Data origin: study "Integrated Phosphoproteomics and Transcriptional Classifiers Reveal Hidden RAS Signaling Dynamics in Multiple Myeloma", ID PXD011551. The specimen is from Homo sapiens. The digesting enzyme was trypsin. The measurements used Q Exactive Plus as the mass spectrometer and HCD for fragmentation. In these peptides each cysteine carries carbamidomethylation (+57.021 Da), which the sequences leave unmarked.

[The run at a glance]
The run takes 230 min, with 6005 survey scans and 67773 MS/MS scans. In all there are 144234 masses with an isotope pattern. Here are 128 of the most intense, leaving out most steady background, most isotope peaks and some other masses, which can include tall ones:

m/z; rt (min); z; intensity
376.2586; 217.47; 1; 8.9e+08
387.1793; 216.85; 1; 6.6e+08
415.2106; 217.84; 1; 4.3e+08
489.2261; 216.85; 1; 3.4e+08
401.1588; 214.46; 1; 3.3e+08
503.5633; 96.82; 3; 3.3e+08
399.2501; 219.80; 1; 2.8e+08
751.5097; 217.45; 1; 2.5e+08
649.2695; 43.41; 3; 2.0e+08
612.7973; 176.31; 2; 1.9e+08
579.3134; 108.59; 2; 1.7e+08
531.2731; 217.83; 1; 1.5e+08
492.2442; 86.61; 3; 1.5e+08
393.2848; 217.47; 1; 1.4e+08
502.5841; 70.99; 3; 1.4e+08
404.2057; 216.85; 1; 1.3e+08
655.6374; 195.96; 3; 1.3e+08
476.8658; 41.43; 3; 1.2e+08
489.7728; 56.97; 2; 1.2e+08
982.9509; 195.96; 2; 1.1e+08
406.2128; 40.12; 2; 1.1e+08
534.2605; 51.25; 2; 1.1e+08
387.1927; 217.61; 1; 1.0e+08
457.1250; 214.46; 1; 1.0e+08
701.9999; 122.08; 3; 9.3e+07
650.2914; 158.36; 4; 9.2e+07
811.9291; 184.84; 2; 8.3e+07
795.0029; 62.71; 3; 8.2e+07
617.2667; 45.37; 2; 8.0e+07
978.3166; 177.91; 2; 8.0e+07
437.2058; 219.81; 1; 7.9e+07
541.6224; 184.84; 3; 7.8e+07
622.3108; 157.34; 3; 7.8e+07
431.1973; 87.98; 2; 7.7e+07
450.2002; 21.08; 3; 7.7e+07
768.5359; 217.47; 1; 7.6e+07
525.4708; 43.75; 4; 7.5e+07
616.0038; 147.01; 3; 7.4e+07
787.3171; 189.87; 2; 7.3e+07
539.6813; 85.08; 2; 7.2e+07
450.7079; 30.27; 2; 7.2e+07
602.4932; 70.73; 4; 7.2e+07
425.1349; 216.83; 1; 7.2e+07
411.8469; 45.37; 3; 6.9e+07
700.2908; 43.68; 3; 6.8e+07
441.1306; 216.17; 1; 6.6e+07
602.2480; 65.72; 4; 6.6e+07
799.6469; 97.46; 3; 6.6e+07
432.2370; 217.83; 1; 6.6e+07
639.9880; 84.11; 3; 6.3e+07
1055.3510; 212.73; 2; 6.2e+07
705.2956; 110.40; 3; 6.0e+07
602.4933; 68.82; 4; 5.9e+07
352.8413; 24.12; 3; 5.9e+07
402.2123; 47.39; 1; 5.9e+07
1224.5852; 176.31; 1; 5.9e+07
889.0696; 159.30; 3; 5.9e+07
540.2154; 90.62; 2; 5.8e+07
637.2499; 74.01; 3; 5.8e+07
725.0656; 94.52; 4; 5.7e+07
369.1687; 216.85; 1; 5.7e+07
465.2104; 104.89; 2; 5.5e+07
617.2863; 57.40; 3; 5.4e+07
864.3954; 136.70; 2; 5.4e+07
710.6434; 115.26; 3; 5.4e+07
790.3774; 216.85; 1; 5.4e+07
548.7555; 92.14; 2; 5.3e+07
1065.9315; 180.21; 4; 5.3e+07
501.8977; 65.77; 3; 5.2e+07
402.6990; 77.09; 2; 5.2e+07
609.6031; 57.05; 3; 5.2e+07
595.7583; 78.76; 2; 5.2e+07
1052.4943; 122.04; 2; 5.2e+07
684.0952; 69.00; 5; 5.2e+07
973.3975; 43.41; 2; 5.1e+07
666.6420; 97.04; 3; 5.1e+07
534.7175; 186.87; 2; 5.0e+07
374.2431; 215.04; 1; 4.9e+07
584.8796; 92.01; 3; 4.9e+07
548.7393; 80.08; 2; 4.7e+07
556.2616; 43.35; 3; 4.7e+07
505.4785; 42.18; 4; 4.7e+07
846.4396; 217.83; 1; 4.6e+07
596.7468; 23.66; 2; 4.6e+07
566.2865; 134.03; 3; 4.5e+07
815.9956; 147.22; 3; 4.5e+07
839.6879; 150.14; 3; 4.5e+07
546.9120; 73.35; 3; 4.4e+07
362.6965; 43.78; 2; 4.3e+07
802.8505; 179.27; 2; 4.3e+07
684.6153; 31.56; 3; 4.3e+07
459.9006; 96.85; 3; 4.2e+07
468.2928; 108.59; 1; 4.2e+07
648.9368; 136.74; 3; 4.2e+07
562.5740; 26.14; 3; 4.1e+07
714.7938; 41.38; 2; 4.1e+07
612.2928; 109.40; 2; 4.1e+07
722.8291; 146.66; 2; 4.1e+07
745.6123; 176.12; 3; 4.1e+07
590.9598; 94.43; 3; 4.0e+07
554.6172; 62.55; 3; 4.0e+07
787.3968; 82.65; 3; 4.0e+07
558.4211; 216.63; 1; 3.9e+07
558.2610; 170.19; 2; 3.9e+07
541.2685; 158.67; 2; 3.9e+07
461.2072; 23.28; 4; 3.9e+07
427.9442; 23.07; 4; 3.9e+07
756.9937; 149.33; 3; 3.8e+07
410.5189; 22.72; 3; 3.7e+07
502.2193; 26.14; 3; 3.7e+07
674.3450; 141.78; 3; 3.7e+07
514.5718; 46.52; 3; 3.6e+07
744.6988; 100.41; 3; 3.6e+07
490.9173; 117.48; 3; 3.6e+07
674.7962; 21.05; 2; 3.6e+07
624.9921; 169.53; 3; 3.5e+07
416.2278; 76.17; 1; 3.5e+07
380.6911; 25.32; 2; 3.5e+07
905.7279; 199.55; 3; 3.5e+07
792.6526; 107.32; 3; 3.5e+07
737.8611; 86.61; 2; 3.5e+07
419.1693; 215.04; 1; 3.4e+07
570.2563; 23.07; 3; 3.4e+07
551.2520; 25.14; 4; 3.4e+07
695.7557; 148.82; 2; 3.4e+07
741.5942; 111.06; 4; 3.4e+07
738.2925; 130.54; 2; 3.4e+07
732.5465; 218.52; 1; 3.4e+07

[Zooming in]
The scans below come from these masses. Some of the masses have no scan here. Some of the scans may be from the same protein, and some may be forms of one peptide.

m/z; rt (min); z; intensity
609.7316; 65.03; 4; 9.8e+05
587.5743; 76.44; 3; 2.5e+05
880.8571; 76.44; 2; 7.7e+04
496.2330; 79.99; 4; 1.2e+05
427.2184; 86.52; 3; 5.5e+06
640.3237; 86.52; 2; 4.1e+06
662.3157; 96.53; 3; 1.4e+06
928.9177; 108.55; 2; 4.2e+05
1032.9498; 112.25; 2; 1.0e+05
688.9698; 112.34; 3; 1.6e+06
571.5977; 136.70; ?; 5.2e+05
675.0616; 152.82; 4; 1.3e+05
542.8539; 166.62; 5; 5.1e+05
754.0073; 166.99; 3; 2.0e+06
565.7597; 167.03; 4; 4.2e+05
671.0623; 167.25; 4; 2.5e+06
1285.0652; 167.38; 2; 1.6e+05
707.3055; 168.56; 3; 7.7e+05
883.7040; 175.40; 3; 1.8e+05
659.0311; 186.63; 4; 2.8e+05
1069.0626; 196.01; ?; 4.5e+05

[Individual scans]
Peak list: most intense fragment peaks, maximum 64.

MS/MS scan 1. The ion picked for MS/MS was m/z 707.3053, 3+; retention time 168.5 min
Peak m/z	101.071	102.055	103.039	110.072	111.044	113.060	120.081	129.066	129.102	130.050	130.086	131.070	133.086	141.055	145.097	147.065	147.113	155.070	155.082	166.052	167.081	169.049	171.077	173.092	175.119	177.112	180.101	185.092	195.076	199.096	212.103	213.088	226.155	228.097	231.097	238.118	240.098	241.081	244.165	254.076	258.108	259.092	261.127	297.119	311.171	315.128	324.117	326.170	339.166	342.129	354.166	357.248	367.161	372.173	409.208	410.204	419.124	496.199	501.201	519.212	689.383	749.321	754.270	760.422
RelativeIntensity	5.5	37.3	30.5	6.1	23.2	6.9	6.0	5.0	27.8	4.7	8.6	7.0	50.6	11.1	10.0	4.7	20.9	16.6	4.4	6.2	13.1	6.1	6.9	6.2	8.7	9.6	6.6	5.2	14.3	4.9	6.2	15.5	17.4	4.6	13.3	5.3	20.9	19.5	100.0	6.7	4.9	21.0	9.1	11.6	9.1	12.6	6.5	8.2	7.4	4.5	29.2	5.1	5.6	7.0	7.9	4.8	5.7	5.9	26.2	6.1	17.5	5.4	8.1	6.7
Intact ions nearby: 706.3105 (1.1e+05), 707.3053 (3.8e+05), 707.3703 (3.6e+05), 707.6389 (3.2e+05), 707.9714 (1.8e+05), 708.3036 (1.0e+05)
Interpreted peaks: 147.11 (y1 +K), 244.17 (y2 +P), 357.25 (y3 +I), 689.38 (y7), 760.42 (y8 +A), 259.09 (b2 +EE), 372.17 (b3 +L), 519.21 (b4 +M[Oxidation]), 129.10 (y1-H2O), 130.09 (y1-NH3), 226.16 (y2-H2O), 749.32 (y14-NH3 2+), 241.08 (b2-H2O), 354.17 (b3-H2O), 501.20 (b4-H2O), 102.06 (a1), 231.10 (a2)
Interpretation: EELM[Oxidation]SSDLEET[Phospho]AGSTSIPK (low) / EELM[Oxidation]SS[Phospho]DLEETAGSTSIPK (very low) / EELM[Oxidation]S[Phospho]SDLEETAGSTSIPK (very low)

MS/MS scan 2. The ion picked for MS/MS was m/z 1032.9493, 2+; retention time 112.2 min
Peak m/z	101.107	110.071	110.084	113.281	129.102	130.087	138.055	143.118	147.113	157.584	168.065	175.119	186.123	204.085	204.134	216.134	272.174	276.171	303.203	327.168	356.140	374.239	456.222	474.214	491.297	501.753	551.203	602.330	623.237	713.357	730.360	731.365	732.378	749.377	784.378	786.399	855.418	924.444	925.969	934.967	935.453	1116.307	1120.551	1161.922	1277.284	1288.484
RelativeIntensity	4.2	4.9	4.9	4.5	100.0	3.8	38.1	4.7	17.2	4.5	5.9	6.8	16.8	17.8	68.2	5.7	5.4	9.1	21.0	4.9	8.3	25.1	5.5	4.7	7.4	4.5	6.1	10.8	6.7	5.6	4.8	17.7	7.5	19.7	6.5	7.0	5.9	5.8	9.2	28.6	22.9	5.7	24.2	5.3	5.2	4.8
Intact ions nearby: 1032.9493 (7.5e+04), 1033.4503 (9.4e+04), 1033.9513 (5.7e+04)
Interpreted peaks: 147.11 (y1 +K), 204.13 (y2 +G), 303.20 (y3 +V), 374.24 (y4 +A), 786.40 (y8), 276.17 (b2 +KF), 491.30 (b4 +SK), 749.38 (b6 +EE), 129.10 (y1-H2O), 130.09 (y1-NH3), 186.12 (y2-H2O), 855.42 (y9-H3PO4), 602.33 (b5-H2O), 731.37 (b6-H2O), 101.11 (a1)
Interpretation: KFSKEEPVS[Phospho]S[Phospho]GPEEAVGK (high)

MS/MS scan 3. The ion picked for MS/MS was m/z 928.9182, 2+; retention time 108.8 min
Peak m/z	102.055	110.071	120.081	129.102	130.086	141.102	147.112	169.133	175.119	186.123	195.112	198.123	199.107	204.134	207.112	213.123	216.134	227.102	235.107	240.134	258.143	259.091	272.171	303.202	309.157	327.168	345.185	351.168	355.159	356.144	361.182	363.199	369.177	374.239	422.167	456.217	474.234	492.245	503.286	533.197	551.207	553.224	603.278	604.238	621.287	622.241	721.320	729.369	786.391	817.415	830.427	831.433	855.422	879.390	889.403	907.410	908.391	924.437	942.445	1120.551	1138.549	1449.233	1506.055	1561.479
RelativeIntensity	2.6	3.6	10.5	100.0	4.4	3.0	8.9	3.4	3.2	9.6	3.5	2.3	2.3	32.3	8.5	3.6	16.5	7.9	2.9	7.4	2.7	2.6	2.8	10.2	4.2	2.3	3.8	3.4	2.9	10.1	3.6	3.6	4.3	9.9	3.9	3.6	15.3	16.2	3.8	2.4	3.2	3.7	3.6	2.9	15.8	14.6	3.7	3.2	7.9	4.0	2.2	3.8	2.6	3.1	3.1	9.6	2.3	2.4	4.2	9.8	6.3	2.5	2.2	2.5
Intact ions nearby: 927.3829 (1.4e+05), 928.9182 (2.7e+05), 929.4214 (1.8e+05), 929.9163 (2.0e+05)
Against scan 2, this peptide measures about 208.06 Da lighter. Recurring here: that scan's y1, y2, y3, y4 and y8.
Interpreted peaks: 147.11 (y1 +K), 204.13 (y2 +G), 303.20 (y3 +V), 374.24 (y4 +A), 503.29 (y5 +E), 729.37 (y7 +PE), 786.39 (y8 +G), 235.11 (b2 +FS), 363.20 (b3 +K), 492.25 (b4 +E), 621.29 (b5 +E), 817.42 (b7 +PV), 129.10 (y1-H2O), 130.09 (y1-NH3), 186.12 (y2-H2O), 855.42 (y9-H3PO4), 942.45 (y10-H3PO4), 474.23 (b4-H2O), 603.28 (b5-H2O), 207.11 (a2), 356.14 (internal-EEP), 102.06 (Imm-E), 120.08 (Imm-F)
Interpretation: FSKEEPVSS[Phospho]GPEEAVGK (medium) / FSKEEPVS[Phospho]SGPEEAVGK (very low)

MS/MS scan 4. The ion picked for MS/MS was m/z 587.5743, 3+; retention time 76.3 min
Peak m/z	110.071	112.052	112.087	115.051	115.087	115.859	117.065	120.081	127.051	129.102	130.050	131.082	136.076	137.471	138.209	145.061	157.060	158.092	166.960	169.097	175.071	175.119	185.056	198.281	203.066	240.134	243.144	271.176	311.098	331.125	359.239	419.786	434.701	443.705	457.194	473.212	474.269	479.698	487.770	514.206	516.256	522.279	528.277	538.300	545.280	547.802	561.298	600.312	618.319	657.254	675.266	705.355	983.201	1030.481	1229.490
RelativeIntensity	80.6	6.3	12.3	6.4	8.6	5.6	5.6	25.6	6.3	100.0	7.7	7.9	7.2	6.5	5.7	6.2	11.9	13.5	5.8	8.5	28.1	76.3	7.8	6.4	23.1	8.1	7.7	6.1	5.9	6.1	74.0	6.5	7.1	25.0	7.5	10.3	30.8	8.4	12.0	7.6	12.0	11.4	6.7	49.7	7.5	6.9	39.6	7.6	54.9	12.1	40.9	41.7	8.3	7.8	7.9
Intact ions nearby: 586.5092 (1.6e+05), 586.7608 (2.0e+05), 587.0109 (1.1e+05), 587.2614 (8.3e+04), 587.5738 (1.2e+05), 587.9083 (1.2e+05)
Interpreted peaks: 175.12 (y1 +R), 359.24 (y3 +AL), 474.27 (y4 +D), 561.30 (y5 +S), 618.32 (y6 +G), 705.36 (y7 +S), 203.07 (b2 +DS), 473.21 (b5 +GRG), 675.27 (b7 +DS), 158.09 (y1-NH3), 271.18 (y2-NH3), 600.31 (y6-H2O), 185.06 (b2-H2O), 657.25 (b7-H2O), 479.70 (b10-H3PO4 2+), 175.07 (a2), 117.07 (internal-SG-CO), 127.05 (internal-SG-H2O), 145.06 (internal-SG), 331.13 (internal-GSDA), 112.09 (Imm-R-NH3)
Interpretation: DSGRGDSVS[Phospho]DSGSDALR (fairly high)

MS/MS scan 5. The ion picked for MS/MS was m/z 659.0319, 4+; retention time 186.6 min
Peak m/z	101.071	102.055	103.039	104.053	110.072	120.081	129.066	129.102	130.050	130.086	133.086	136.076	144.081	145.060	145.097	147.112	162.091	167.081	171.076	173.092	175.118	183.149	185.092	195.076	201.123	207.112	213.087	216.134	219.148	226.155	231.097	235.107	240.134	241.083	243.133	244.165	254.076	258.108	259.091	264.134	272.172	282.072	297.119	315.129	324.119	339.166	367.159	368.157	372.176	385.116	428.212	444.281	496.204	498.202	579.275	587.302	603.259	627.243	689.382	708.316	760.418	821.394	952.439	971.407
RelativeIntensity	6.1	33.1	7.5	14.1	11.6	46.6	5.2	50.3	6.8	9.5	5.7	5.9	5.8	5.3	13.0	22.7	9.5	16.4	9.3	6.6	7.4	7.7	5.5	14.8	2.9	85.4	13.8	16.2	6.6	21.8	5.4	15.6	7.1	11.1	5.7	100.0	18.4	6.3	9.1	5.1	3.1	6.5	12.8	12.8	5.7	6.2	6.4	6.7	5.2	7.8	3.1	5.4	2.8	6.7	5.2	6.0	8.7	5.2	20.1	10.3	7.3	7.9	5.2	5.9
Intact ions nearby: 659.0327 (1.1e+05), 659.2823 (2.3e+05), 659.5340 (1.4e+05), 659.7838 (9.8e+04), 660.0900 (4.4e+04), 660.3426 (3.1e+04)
Interpreted peaks: 147.11 (y1 +K), 244.17 (y2 +P), 444.28 (y4 +SI), 689.38 (y7 +GST), 760.42 (y8 +A), 235.11 (b2 +SF), 579.28 (b5 +SKE), 708.32 (b6 +E), 821.39 (b7 +L), 952.44 (b8 +M), 129.10 (y1-H2O), 130.09 (y1-NH3), 226.16 (y2-H2O), 207.11 (a2), 101.07 (internal-AG-CO), 129.07 (internal-AG), 145.06 (internal-GS), 145.10 (internal-TA-CO), 173.09 (internal-TA), 201.12 (internal-SI), 213.09 (internal-ET-H2O), 216.13 (internal-SK), 231.10 (internal-ET), 241.08 (internal-EE-H2O), 243.13 (internal-EL), 259.09 (internal-EE), 372.18 (internal-EEL), 102.06 (Imm-E), 104.05 (Imm-M), 120.08 (Imm-F)
Interpretation: SFSKEELMS[Phospho]S[Phospho]DLEETAGSTSIPK (low) / SFSKEELMS[Phospho]SDLEET[Phospho]AGSTSIPK (very low) / SFSKEELMSS[Phospho]DLEET[Phospho]AGSTSIPK (very low)

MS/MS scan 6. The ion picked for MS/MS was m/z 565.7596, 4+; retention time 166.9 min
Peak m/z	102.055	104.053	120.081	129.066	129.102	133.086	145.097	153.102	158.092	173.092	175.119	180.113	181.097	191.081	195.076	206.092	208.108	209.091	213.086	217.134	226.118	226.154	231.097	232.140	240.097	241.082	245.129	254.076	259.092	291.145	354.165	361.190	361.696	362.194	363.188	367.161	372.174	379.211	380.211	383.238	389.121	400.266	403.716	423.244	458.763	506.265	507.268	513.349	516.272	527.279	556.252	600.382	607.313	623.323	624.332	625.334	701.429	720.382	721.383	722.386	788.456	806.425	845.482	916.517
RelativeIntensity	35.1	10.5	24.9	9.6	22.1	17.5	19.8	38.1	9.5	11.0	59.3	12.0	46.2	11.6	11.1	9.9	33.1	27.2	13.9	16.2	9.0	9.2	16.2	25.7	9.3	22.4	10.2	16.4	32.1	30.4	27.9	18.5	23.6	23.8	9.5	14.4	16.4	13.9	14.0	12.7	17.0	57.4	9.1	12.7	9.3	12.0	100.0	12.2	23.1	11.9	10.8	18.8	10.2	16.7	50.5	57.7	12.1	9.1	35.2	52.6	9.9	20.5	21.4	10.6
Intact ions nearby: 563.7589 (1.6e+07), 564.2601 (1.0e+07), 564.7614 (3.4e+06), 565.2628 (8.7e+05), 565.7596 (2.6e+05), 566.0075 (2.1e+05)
Interpreted peaks: 175.12 (y1 +R), 400.27 (y3 +PK), 513.35 (y4 +I), 600.38 (y5 +S), 701.43 (y6 +T), 788.46 (y7 +S), 845.48 (y8 +G), 423.24 (y8 2+), 916.52 (y9 +A), 458.76 (y9 2+), 259.09 (b2 +EE), 372.17 (b3 +L), 158.09 (y1-NH3), 383.24 (y3-NH3), 241.08 (b2-H2O), 354.17 (b3-H2O), 102.06 (a1), 231.10 (a2), 104.05 (Imm-M)
Interpretation: EELMSS[Phospho]DLEETAGSTSIPKR (low) / EELMS[Phospho]SDLEETAGSTSIPKR (low) / EELMSSDLEET[Phospho]AGSTSIPKR (very low)

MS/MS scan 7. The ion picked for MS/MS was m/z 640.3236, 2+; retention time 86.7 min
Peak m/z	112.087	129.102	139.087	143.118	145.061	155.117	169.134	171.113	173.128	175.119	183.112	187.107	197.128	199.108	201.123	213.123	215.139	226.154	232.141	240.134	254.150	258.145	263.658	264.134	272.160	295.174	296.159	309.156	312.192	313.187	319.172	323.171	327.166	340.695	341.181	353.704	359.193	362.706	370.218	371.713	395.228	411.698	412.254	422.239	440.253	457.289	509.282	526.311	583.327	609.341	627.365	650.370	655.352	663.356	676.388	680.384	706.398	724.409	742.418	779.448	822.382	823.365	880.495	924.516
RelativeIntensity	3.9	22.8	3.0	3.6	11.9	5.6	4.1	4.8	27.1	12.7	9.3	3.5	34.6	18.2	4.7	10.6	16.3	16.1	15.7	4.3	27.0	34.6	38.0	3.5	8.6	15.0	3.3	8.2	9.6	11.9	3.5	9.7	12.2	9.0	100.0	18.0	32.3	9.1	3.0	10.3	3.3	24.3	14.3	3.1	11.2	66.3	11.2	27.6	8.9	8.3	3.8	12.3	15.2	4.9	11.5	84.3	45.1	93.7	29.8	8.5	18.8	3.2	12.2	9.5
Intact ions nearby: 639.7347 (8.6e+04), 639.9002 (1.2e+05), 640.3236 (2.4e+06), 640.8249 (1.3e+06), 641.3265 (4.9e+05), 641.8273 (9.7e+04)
Interpreted peaks: 175.12 (y1 +R), 232.14 (y2 +G), 457.29 (y4 +PK), 822.38 (y7 +PTS[Phospho]), 411.70 (y7 2+), 145.06 (b2 +SG), 258.15 (b3 +L), 359.19 (b4 +T), 823.37 (b8), 526.31 (y5-H3PO4), 724.41 (y7-H3PO4), 362.71 (y7-H3PO4 2+), 240.13 (b3-H2O), 341.18 (b4-H2O), 440.25 (b5-H2O), 143.12 (internal-GL-CO), 169.13 (internal-VP-CO), 171.11 (internal-GL), 173.13 (internal-TV-CO), 183.11 (internal-TV-H2O), 197.13 (internal-VP), 199.11 (internal-PT), 201.12 (internal-TV), 215.14 (internal-LT), 226.15 (internal-PK), 254.15 (internal-GLT-H2O), 272.16 (internal-GLT), 112.09 (Imm-R-NH3)
Interpretation: SGLTVPTS[Phospho]PKGR (high)

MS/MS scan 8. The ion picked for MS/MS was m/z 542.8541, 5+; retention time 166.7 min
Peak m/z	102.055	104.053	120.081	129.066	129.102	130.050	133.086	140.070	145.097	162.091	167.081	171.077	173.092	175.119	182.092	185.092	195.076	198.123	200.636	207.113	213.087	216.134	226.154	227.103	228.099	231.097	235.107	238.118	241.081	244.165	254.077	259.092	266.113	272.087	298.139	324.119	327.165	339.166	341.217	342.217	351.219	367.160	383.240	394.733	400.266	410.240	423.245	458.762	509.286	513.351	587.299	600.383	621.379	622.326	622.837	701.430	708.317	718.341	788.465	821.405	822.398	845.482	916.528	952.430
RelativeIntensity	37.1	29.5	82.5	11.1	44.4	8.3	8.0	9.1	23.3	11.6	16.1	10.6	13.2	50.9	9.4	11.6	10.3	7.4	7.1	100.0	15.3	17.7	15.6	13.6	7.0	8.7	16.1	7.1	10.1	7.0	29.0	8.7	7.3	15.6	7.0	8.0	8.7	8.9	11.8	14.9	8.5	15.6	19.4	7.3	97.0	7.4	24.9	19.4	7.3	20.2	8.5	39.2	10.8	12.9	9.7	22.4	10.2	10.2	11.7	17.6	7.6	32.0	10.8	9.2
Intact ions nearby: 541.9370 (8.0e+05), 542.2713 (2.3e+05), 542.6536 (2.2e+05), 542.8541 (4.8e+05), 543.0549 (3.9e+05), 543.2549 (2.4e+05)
Interpreted peaks: 175.12 (y1 +R), 400.27 (y3 +PK), 200.64 (y3 2+), 513.35 (y4 +I), 600.38 (y5 +S), 701.43 (y6 +T), 351.22 (y6 2+), 788.47 (y7 +S), 394.73 (y7 2+), 845.48 (y8 +G), 423.25 (y8 2+), 916.53 (y9 +A), 458.76 (y9 2+), 509.29 (y10 2+ +T), 235.11 (b2 +SF), 708.32 (b6), 821.41 (b7 +L), 383.24 (y3-NH3), 342.22 (y6-H2O 2+), 207.11 (a2), 129.07 (internal-AG), 145.10 (internal-TA-CO), 173.09 (internal-TA), 198.12 (internal-SK-H2O), 213.09 (internal-ET-H2O), 216.13 (internal-SK), 226.15 (internal-PK), 231.10 (internal-ET), 241.08 (internal-EE-H2O), 259.09 (internal-EE), 102.06 (Imm-E), 104.05 (Imm-M), 120.08 (Imm-F)
Interpretation: SFSKEELMS[Phospho]SDLEETAGSTSIPKR via the M+1 peak (low) / SFSKEELMSS[Phospho]DLEETAGSTSIPKR via the M+1 peak (low)

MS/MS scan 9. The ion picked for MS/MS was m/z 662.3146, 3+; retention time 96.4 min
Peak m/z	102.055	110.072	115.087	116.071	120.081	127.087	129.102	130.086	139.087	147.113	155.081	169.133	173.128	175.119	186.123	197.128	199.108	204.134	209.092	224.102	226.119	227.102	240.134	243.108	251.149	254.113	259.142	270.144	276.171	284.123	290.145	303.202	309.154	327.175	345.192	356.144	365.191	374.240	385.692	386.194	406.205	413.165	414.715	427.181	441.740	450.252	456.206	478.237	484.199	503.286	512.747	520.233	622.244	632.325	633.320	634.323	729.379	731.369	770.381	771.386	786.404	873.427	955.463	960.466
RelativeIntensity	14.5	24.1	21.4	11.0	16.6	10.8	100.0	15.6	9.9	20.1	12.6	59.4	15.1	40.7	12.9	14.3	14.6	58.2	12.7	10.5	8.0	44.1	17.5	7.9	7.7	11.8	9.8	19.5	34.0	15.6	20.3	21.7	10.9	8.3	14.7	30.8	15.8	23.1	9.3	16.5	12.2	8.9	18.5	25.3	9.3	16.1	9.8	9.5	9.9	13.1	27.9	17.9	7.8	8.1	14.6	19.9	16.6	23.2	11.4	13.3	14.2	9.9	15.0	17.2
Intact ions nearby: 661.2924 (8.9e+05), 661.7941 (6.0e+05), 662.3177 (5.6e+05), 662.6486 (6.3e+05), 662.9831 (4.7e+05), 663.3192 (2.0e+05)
Against scan 2, the neutral mass is about 79.96 Da lighter. Recurring here: that scan's b2, y1, y2, y3, y4 and y8.
Interpreted peaks: 147.11 (y1 +K), 204.13 (y2 +G), 303.20 (y3 +V), 374.24 (y4 +A), 503.29 (y5 +E), 632.33 (y6 +E), 729.38 (y7 +P), 365.19 (y7 2+), 786.40 (y8 +G), 873.43 (y9 +S), 960.47 (y10 +S), 276.17 (b2 +KF), 129.10 (y1-H2O), 130.09 (y1-NH3), 186.12 (y2-H2O), 259.14 (b2-NH3), 345.19 (b3-H3PO4), 731.37 (b6-H3PO4), 414.72 (b7-H3PO4 2+), 284.12 (internal-GPE), 356.14 (internal-EEP), 413.17 (internal-GPEE), 427.18 (internal-PEEA), 102.06 (Imm-E), 120.08 (Imm-F)
Interpretation: KFS[Phospho]KEEPVSSGPEEAVGK (high)

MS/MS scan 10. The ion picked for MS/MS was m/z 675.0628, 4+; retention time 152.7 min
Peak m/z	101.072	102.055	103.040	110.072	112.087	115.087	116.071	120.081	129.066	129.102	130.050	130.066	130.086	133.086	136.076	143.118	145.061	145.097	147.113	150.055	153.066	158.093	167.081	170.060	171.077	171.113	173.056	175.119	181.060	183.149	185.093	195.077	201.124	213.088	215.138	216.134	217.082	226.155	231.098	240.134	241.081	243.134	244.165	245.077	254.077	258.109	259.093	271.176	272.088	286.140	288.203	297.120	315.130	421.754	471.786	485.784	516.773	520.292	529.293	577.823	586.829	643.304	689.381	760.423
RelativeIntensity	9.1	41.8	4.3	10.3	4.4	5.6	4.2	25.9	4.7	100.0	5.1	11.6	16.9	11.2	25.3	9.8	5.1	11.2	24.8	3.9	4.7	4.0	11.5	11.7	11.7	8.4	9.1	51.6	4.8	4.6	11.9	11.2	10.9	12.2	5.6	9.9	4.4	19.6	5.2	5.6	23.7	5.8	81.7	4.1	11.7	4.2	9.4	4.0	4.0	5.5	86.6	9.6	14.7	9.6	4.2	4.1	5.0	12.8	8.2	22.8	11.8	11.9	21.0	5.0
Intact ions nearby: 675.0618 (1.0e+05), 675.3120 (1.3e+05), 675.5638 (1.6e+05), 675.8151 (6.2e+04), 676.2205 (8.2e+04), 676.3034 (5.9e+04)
Interpreted peaks: 147.11 (y1 +K), 244.17 (y2 +P), 689.38 (y7), 760.42 (y8 +A), 216.13 (b2 +KS), 129.10 (y1-H2O), 130.09 (y1-NH3), 226.16 (y2-H2O), 102.06 (Imm-E), 120.08 (Imm-F)
Interpretation: KSFS[Phospho]KEELM[Oxidation]SSDLEETAGSTSIPK (very low) / KSFSKEELM[Oxidation]S[Phospho]SDLEETAGSTSIPK (very low) / KSFSKEELM[Oxidation]SS[Phospho]DLEETAGSTSIPK (very low) / KSFSKEELM[Oxidation]SSDLEET[Phospho]AGSTSIPK (very low)

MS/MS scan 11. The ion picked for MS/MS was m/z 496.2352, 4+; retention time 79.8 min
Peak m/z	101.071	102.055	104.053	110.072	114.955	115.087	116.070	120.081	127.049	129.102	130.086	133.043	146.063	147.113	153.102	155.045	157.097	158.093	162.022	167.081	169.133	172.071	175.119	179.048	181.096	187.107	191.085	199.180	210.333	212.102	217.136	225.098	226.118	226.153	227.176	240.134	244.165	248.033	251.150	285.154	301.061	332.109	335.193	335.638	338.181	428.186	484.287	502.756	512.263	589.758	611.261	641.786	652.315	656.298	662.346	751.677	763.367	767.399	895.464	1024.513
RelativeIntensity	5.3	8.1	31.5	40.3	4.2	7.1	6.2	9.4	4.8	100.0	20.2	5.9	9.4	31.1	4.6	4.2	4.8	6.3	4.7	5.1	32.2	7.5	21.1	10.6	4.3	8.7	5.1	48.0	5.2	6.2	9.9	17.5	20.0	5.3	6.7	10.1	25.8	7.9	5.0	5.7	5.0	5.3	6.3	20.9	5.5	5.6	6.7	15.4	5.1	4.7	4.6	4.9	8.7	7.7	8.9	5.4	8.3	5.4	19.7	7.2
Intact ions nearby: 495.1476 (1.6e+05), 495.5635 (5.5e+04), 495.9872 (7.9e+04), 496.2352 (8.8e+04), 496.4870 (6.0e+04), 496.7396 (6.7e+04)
Interpreted peaks: -
Interpretation: unidentified

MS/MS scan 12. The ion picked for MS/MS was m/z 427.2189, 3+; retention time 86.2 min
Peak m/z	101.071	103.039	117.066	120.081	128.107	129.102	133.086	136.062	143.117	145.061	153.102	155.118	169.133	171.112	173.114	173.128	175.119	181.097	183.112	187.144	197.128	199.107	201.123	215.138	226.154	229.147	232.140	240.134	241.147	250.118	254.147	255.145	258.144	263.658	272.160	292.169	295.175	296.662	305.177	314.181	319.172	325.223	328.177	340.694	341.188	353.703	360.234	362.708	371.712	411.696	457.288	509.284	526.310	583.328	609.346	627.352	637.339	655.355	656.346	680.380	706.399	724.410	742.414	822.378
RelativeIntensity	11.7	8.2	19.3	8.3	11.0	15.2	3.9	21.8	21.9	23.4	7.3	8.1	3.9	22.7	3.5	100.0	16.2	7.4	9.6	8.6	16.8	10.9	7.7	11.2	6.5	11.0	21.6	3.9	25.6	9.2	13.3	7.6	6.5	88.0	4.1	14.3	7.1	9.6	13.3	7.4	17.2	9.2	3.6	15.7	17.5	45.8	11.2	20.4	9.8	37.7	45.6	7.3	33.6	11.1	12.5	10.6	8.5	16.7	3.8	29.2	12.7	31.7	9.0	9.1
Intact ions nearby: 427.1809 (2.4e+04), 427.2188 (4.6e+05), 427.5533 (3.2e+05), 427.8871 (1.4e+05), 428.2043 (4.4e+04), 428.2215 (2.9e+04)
Same neutral mass as scan 7, at another charge and at about the same time. The peaks in common include scan 7's b2, b3, y1, y2, y4, y7 and y7 2+.
Interpreted peaks: 175.12 (y1 +R), 232.14 (y2 +G), 360.23 (y3 +K), 457.29 (y4 +P), 229.15 (y4 2+), 822.38 (y7 +PTS[Phospho]), 411.70 (y7 2+), 145.06 (b2 +SG), 258.14 (b3 +L), 526.31 (y5-H3PO4), 263.66 (y5-H3PO4 2+), 627.35 (y6-H3PO4), 314.18 (y6-H3PO4 2+), 724.41 (y7-H3PO4), 362.71 (y7-H3PO4 2+), 240.13 (b3-H2O), 117.07 (a2), 254.15 (internal-GLT-H2O), 272.16 (internal-GLT)
Interpretation: SGLTVPTS[Phospho]PKGR (high)

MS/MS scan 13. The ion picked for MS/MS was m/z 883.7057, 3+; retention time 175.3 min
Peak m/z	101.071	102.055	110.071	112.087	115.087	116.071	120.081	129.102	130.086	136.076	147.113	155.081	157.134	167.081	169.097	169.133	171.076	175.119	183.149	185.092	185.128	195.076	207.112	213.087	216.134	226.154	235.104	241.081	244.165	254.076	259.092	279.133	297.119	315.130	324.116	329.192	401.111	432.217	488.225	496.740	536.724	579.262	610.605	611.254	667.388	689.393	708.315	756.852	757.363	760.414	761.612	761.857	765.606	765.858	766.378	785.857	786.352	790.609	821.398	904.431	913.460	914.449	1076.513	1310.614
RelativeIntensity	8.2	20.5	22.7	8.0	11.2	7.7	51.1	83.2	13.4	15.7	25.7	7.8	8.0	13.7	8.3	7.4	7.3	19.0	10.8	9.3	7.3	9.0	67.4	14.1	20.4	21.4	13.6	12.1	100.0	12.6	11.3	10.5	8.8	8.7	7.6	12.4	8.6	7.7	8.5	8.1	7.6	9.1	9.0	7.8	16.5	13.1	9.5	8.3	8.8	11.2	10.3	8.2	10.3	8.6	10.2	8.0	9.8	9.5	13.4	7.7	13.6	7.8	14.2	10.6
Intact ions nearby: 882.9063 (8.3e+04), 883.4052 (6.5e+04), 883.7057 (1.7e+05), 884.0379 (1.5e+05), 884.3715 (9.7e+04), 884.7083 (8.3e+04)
Interpreted peaks: 147.11 (y1 +K), 244.17 (y2 +P), 689.39 (y7), 760.41 (y8 +A), 235.10 (b2 +SF), 579.26 (b5 +SKE), 708.32 (b6 +E), 821.40 (b7 +L), 129.10 (y1-H2O), 130.09 (y1-NH3), 226.15 (y2-H2O), 432.22 (b4-H2O), 904.43 (b8-CH4SO), 207.11 (a2), 102.06 (Imm-E), 120.08 (Imm-F)
Interpretation: SFSKEELM[Oxidation]SS[Phospho]DLEET[Phospho]AGSTSIPK (very low) / SFSKEELM[Oxidation]S[Phospho]SDLEET[Phospho]AGSTSIPK (very low) / SFSKEELM[Oxidation]S[Phospho]S[Phospho]DLEETAGSTSIPK (very low) / SFSKEELM[Oxidation]SSDLEET[Phospho]AGS[Phospho]TSIPK (very low)

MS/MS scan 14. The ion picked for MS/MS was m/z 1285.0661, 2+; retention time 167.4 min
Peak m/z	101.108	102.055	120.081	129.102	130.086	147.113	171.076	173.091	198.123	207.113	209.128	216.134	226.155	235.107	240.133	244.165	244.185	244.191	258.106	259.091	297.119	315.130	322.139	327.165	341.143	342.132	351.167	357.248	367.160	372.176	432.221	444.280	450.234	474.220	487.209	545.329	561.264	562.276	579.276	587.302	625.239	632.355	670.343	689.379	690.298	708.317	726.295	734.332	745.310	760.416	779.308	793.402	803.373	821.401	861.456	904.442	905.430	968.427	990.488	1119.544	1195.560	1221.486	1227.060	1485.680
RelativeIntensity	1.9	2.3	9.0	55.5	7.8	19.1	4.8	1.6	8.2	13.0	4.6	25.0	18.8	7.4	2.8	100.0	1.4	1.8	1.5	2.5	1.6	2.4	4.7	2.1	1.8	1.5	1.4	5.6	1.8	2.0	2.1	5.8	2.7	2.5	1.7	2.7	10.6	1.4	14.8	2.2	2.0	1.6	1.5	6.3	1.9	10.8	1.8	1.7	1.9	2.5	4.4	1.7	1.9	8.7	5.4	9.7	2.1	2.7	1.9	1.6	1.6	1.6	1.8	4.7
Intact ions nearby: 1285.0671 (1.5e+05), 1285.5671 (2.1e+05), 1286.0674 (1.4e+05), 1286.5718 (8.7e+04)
Interpreted peaks: 147.11 (y1 +K), 244.17 (y2 +P), 357.25 (y3 +I), 444.28 (y4 +S), 545.33 (y5 +T), 632.36 (y6 +S), 689.38 (y7 +G), 760.42 (y8 +A), 861.46 (y9 +T), 1119.54 (y11 +EE), 235.11 (b2 +SF), 322.14 (b3 +S), 450.23 (b4 +K), 579.28 (b5 +E), 708.32 (b6 +E), 821.40 (b7 +L), 968.43 (b8 +M[Oxidation]), 129.10 (y1-H2O), 130.09 (y1-NH3), 226.16 (y2-H2O), 432.22 (b4-H2O), 561.26 (b5-H2O), 690.30 (b6-H2O), 904.44 (b8-CH4SO), 207.11 (a2), 793.40 (a7), 173.09 (internal-TA), 198.12 (internal-SK-H2O), 216.13 (internal-SK), 259.09 (internal-EE), 372.18 (internal-EEL), 474.22 (internal-SKEE), 101.11 (Imm-K), 102.06 (Imm-E), 120.08 (Imm-F)
Interpretation: SFSKEELM[Oxidation]SS[Phospho]DLEETAGSTSIPK (medium) / SFSKEELM[Oxidation]S[Phospho]SDLEETAGSTSIPK (very low)

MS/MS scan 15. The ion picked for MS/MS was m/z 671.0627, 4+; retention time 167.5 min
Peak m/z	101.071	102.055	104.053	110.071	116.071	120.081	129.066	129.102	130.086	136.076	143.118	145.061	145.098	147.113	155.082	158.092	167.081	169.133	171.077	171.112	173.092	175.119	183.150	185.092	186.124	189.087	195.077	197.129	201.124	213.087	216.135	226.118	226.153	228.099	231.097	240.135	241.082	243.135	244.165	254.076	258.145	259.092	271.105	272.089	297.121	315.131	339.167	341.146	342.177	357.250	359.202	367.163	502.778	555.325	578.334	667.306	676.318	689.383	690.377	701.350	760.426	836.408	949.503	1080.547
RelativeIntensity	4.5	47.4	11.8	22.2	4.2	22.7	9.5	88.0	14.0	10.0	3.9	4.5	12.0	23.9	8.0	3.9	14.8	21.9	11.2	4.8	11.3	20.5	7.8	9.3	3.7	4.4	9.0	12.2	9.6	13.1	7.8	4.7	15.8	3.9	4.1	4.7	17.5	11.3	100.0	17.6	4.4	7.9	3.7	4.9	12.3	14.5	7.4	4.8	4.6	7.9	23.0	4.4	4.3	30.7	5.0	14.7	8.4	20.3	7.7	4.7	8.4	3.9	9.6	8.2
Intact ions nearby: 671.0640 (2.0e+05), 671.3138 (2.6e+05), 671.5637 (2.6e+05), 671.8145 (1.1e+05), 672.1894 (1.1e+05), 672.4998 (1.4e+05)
Interpreted peaks: 147.11 (y1 +K), 244.17 (y2 +P), 357.25 (y3 +I), 689.38 (y7), 760.43 (y8 +A), 216.14 (b2 +KS), 578.33 (b5 +FSK), 836.41 (b7 +EE), 949.50 (b8 +L), 1080.55 (b9 +M), 129.10 (y1-H2O), 130.09 (y1-NH3), 226.15 (y2-H2O), 676.32 (b12-H3PO4 2+), 102.06 (Imm-E), 104.05 (Imm-M), 120.08 (Imm-F)
Interpretation: KSFSKEELMS[Phospho]SDLEETAGSTSIPK (low) / KSFSKEELMSS[Phospho]DLEETAGSTSIPK (very low) / KSFSKEELMSSDLEET[Phospho]AGSTSIPK (very low)

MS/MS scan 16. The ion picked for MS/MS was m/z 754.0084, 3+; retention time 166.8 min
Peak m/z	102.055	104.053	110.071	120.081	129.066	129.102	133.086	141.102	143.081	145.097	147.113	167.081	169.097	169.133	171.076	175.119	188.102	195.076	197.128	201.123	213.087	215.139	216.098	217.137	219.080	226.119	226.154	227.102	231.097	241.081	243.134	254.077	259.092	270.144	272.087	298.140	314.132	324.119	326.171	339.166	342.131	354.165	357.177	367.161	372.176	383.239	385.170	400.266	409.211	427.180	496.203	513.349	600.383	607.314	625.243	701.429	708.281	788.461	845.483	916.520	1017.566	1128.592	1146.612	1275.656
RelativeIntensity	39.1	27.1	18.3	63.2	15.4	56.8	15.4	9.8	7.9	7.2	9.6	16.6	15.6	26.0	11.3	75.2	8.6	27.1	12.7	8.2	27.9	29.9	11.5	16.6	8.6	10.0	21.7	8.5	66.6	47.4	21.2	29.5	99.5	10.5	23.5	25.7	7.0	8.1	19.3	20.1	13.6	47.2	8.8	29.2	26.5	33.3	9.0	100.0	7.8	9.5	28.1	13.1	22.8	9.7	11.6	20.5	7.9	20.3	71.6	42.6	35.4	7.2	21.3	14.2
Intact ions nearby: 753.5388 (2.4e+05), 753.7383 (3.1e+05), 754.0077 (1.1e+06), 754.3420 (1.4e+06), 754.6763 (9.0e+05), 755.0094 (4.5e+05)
Interpreted peaks: 175.12 (y1 +R), 400.27 (y3 +PK), 513.35 (y4 +I), 600.38 (y5 +S), 701.43 (y6 +T), 788.46 (y7 +S), 845.48 (y8 +G), 916.52 (y9 +A), 1017.57 (y10 +T), 1146.61 (y11 +E), 1275.66 (y12 +E), 259.09 (b2 +EE), 372.18 (b3 +L), 383.24 (y3-NH3), 1128.59 (y11-H2O), 241.08 (b2-H2O), 354.17 (b3-H2O), 102.06 (a1), 231.10 (a2), 129.07 (internal-AG), 201.12 (internal-SI), 215.14 (internal-EL-CO), 216.10 (internal-AGS), 226.15 (internal-PK), 243.13 (internal-EL), 104.05 (Imm-M)
Interpretation: EELMS[Phospho]SDLEETAGSTSIPKR (low) / EELMSS[Phospho]DLEETAGSTSIPKR (low)

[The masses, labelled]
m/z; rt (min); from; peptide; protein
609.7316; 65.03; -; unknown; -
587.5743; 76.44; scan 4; DSGRGDSVS[Phospho]DSGSDALR; PDCD4
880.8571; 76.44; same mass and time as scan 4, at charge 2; DSGRGDSVS[Phospho]DSGSDALR; PDCD4
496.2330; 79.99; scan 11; unknown; -
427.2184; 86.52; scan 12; SGLTVPTS[Phospho]PKGR; PDCD4
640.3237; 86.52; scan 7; SGLTVPTS[Phospho]PKGR; PDCD4
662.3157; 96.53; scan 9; KFS[Phospho]KEEPVSSGPEEAVGK; NOP56
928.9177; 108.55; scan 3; FSKEEPVSS[Phospho]GPEEAVGK (site uncertain); NOP56
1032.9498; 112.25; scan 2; KFSKEEPVS[Phospho]S[Phospho]GPEEAVGK; NOP56
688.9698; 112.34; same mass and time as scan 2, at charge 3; KFSKEEPVS[Phospho]S[Phospho]GPEEAVGK; NOP56
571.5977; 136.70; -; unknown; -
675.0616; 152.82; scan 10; KSFS[Phospho]KEELM[Oxidation]SSDLEETAGSTSIPK (only a guess); NOP56, if the peptide is right
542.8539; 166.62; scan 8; SFSKEELMS[Phospho]SDLEETAGSTSIPKR via the M+1 peak (site uncertain); NOP56
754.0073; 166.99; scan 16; EELMS[Phospho]SDLEETAGSTSIPKR (site uncertain); NOP56
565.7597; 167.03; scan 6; EELMSS[Phospho]DLEETAGSTSIPKR (site uncertain); NOP56
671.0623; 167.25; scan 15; KSFSKEELMS[Phospho]SDLEETAGSTSIPK (site uncertain); NOP56
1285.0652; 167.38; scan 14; SFSKEELM[Oxidation]SS[Phospho]DLEETAGSTSIPK (site uncertain); NOP56
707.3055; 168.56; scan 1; EELM[Oxidation]SSDLEET[Phospho]AGSTSIPK (site uncertain); NOP56
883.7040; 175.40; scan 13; SFSKEELM[Oxidation]SS[Phospho]DLEET[Phospho]AGSTSIPK (only a guess); NOP56, if the peptide is right
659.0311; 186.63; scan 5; SFSKEELMS[Phospho]S[Phospho]DLEETAGSTSIPK (site uncertain); NOP56
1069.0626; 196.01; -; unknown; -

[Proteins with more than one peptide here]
- Scans 1, 2, 3, 5, 6, 8, 9, 14, 15 and 16: 7 peptides of Nucleolar protein 56 (NOP56, O00567). These scans cover residues 510-534 and 561-578 of its 594 residues. Scans 10 and 13 may belong here too.
- Scans 4, 7 and 12: 2 peptides of Programmed cell death protein 4 (PDCD4, Q53EL6). These scans cover residues 70-98 of its 469 residues.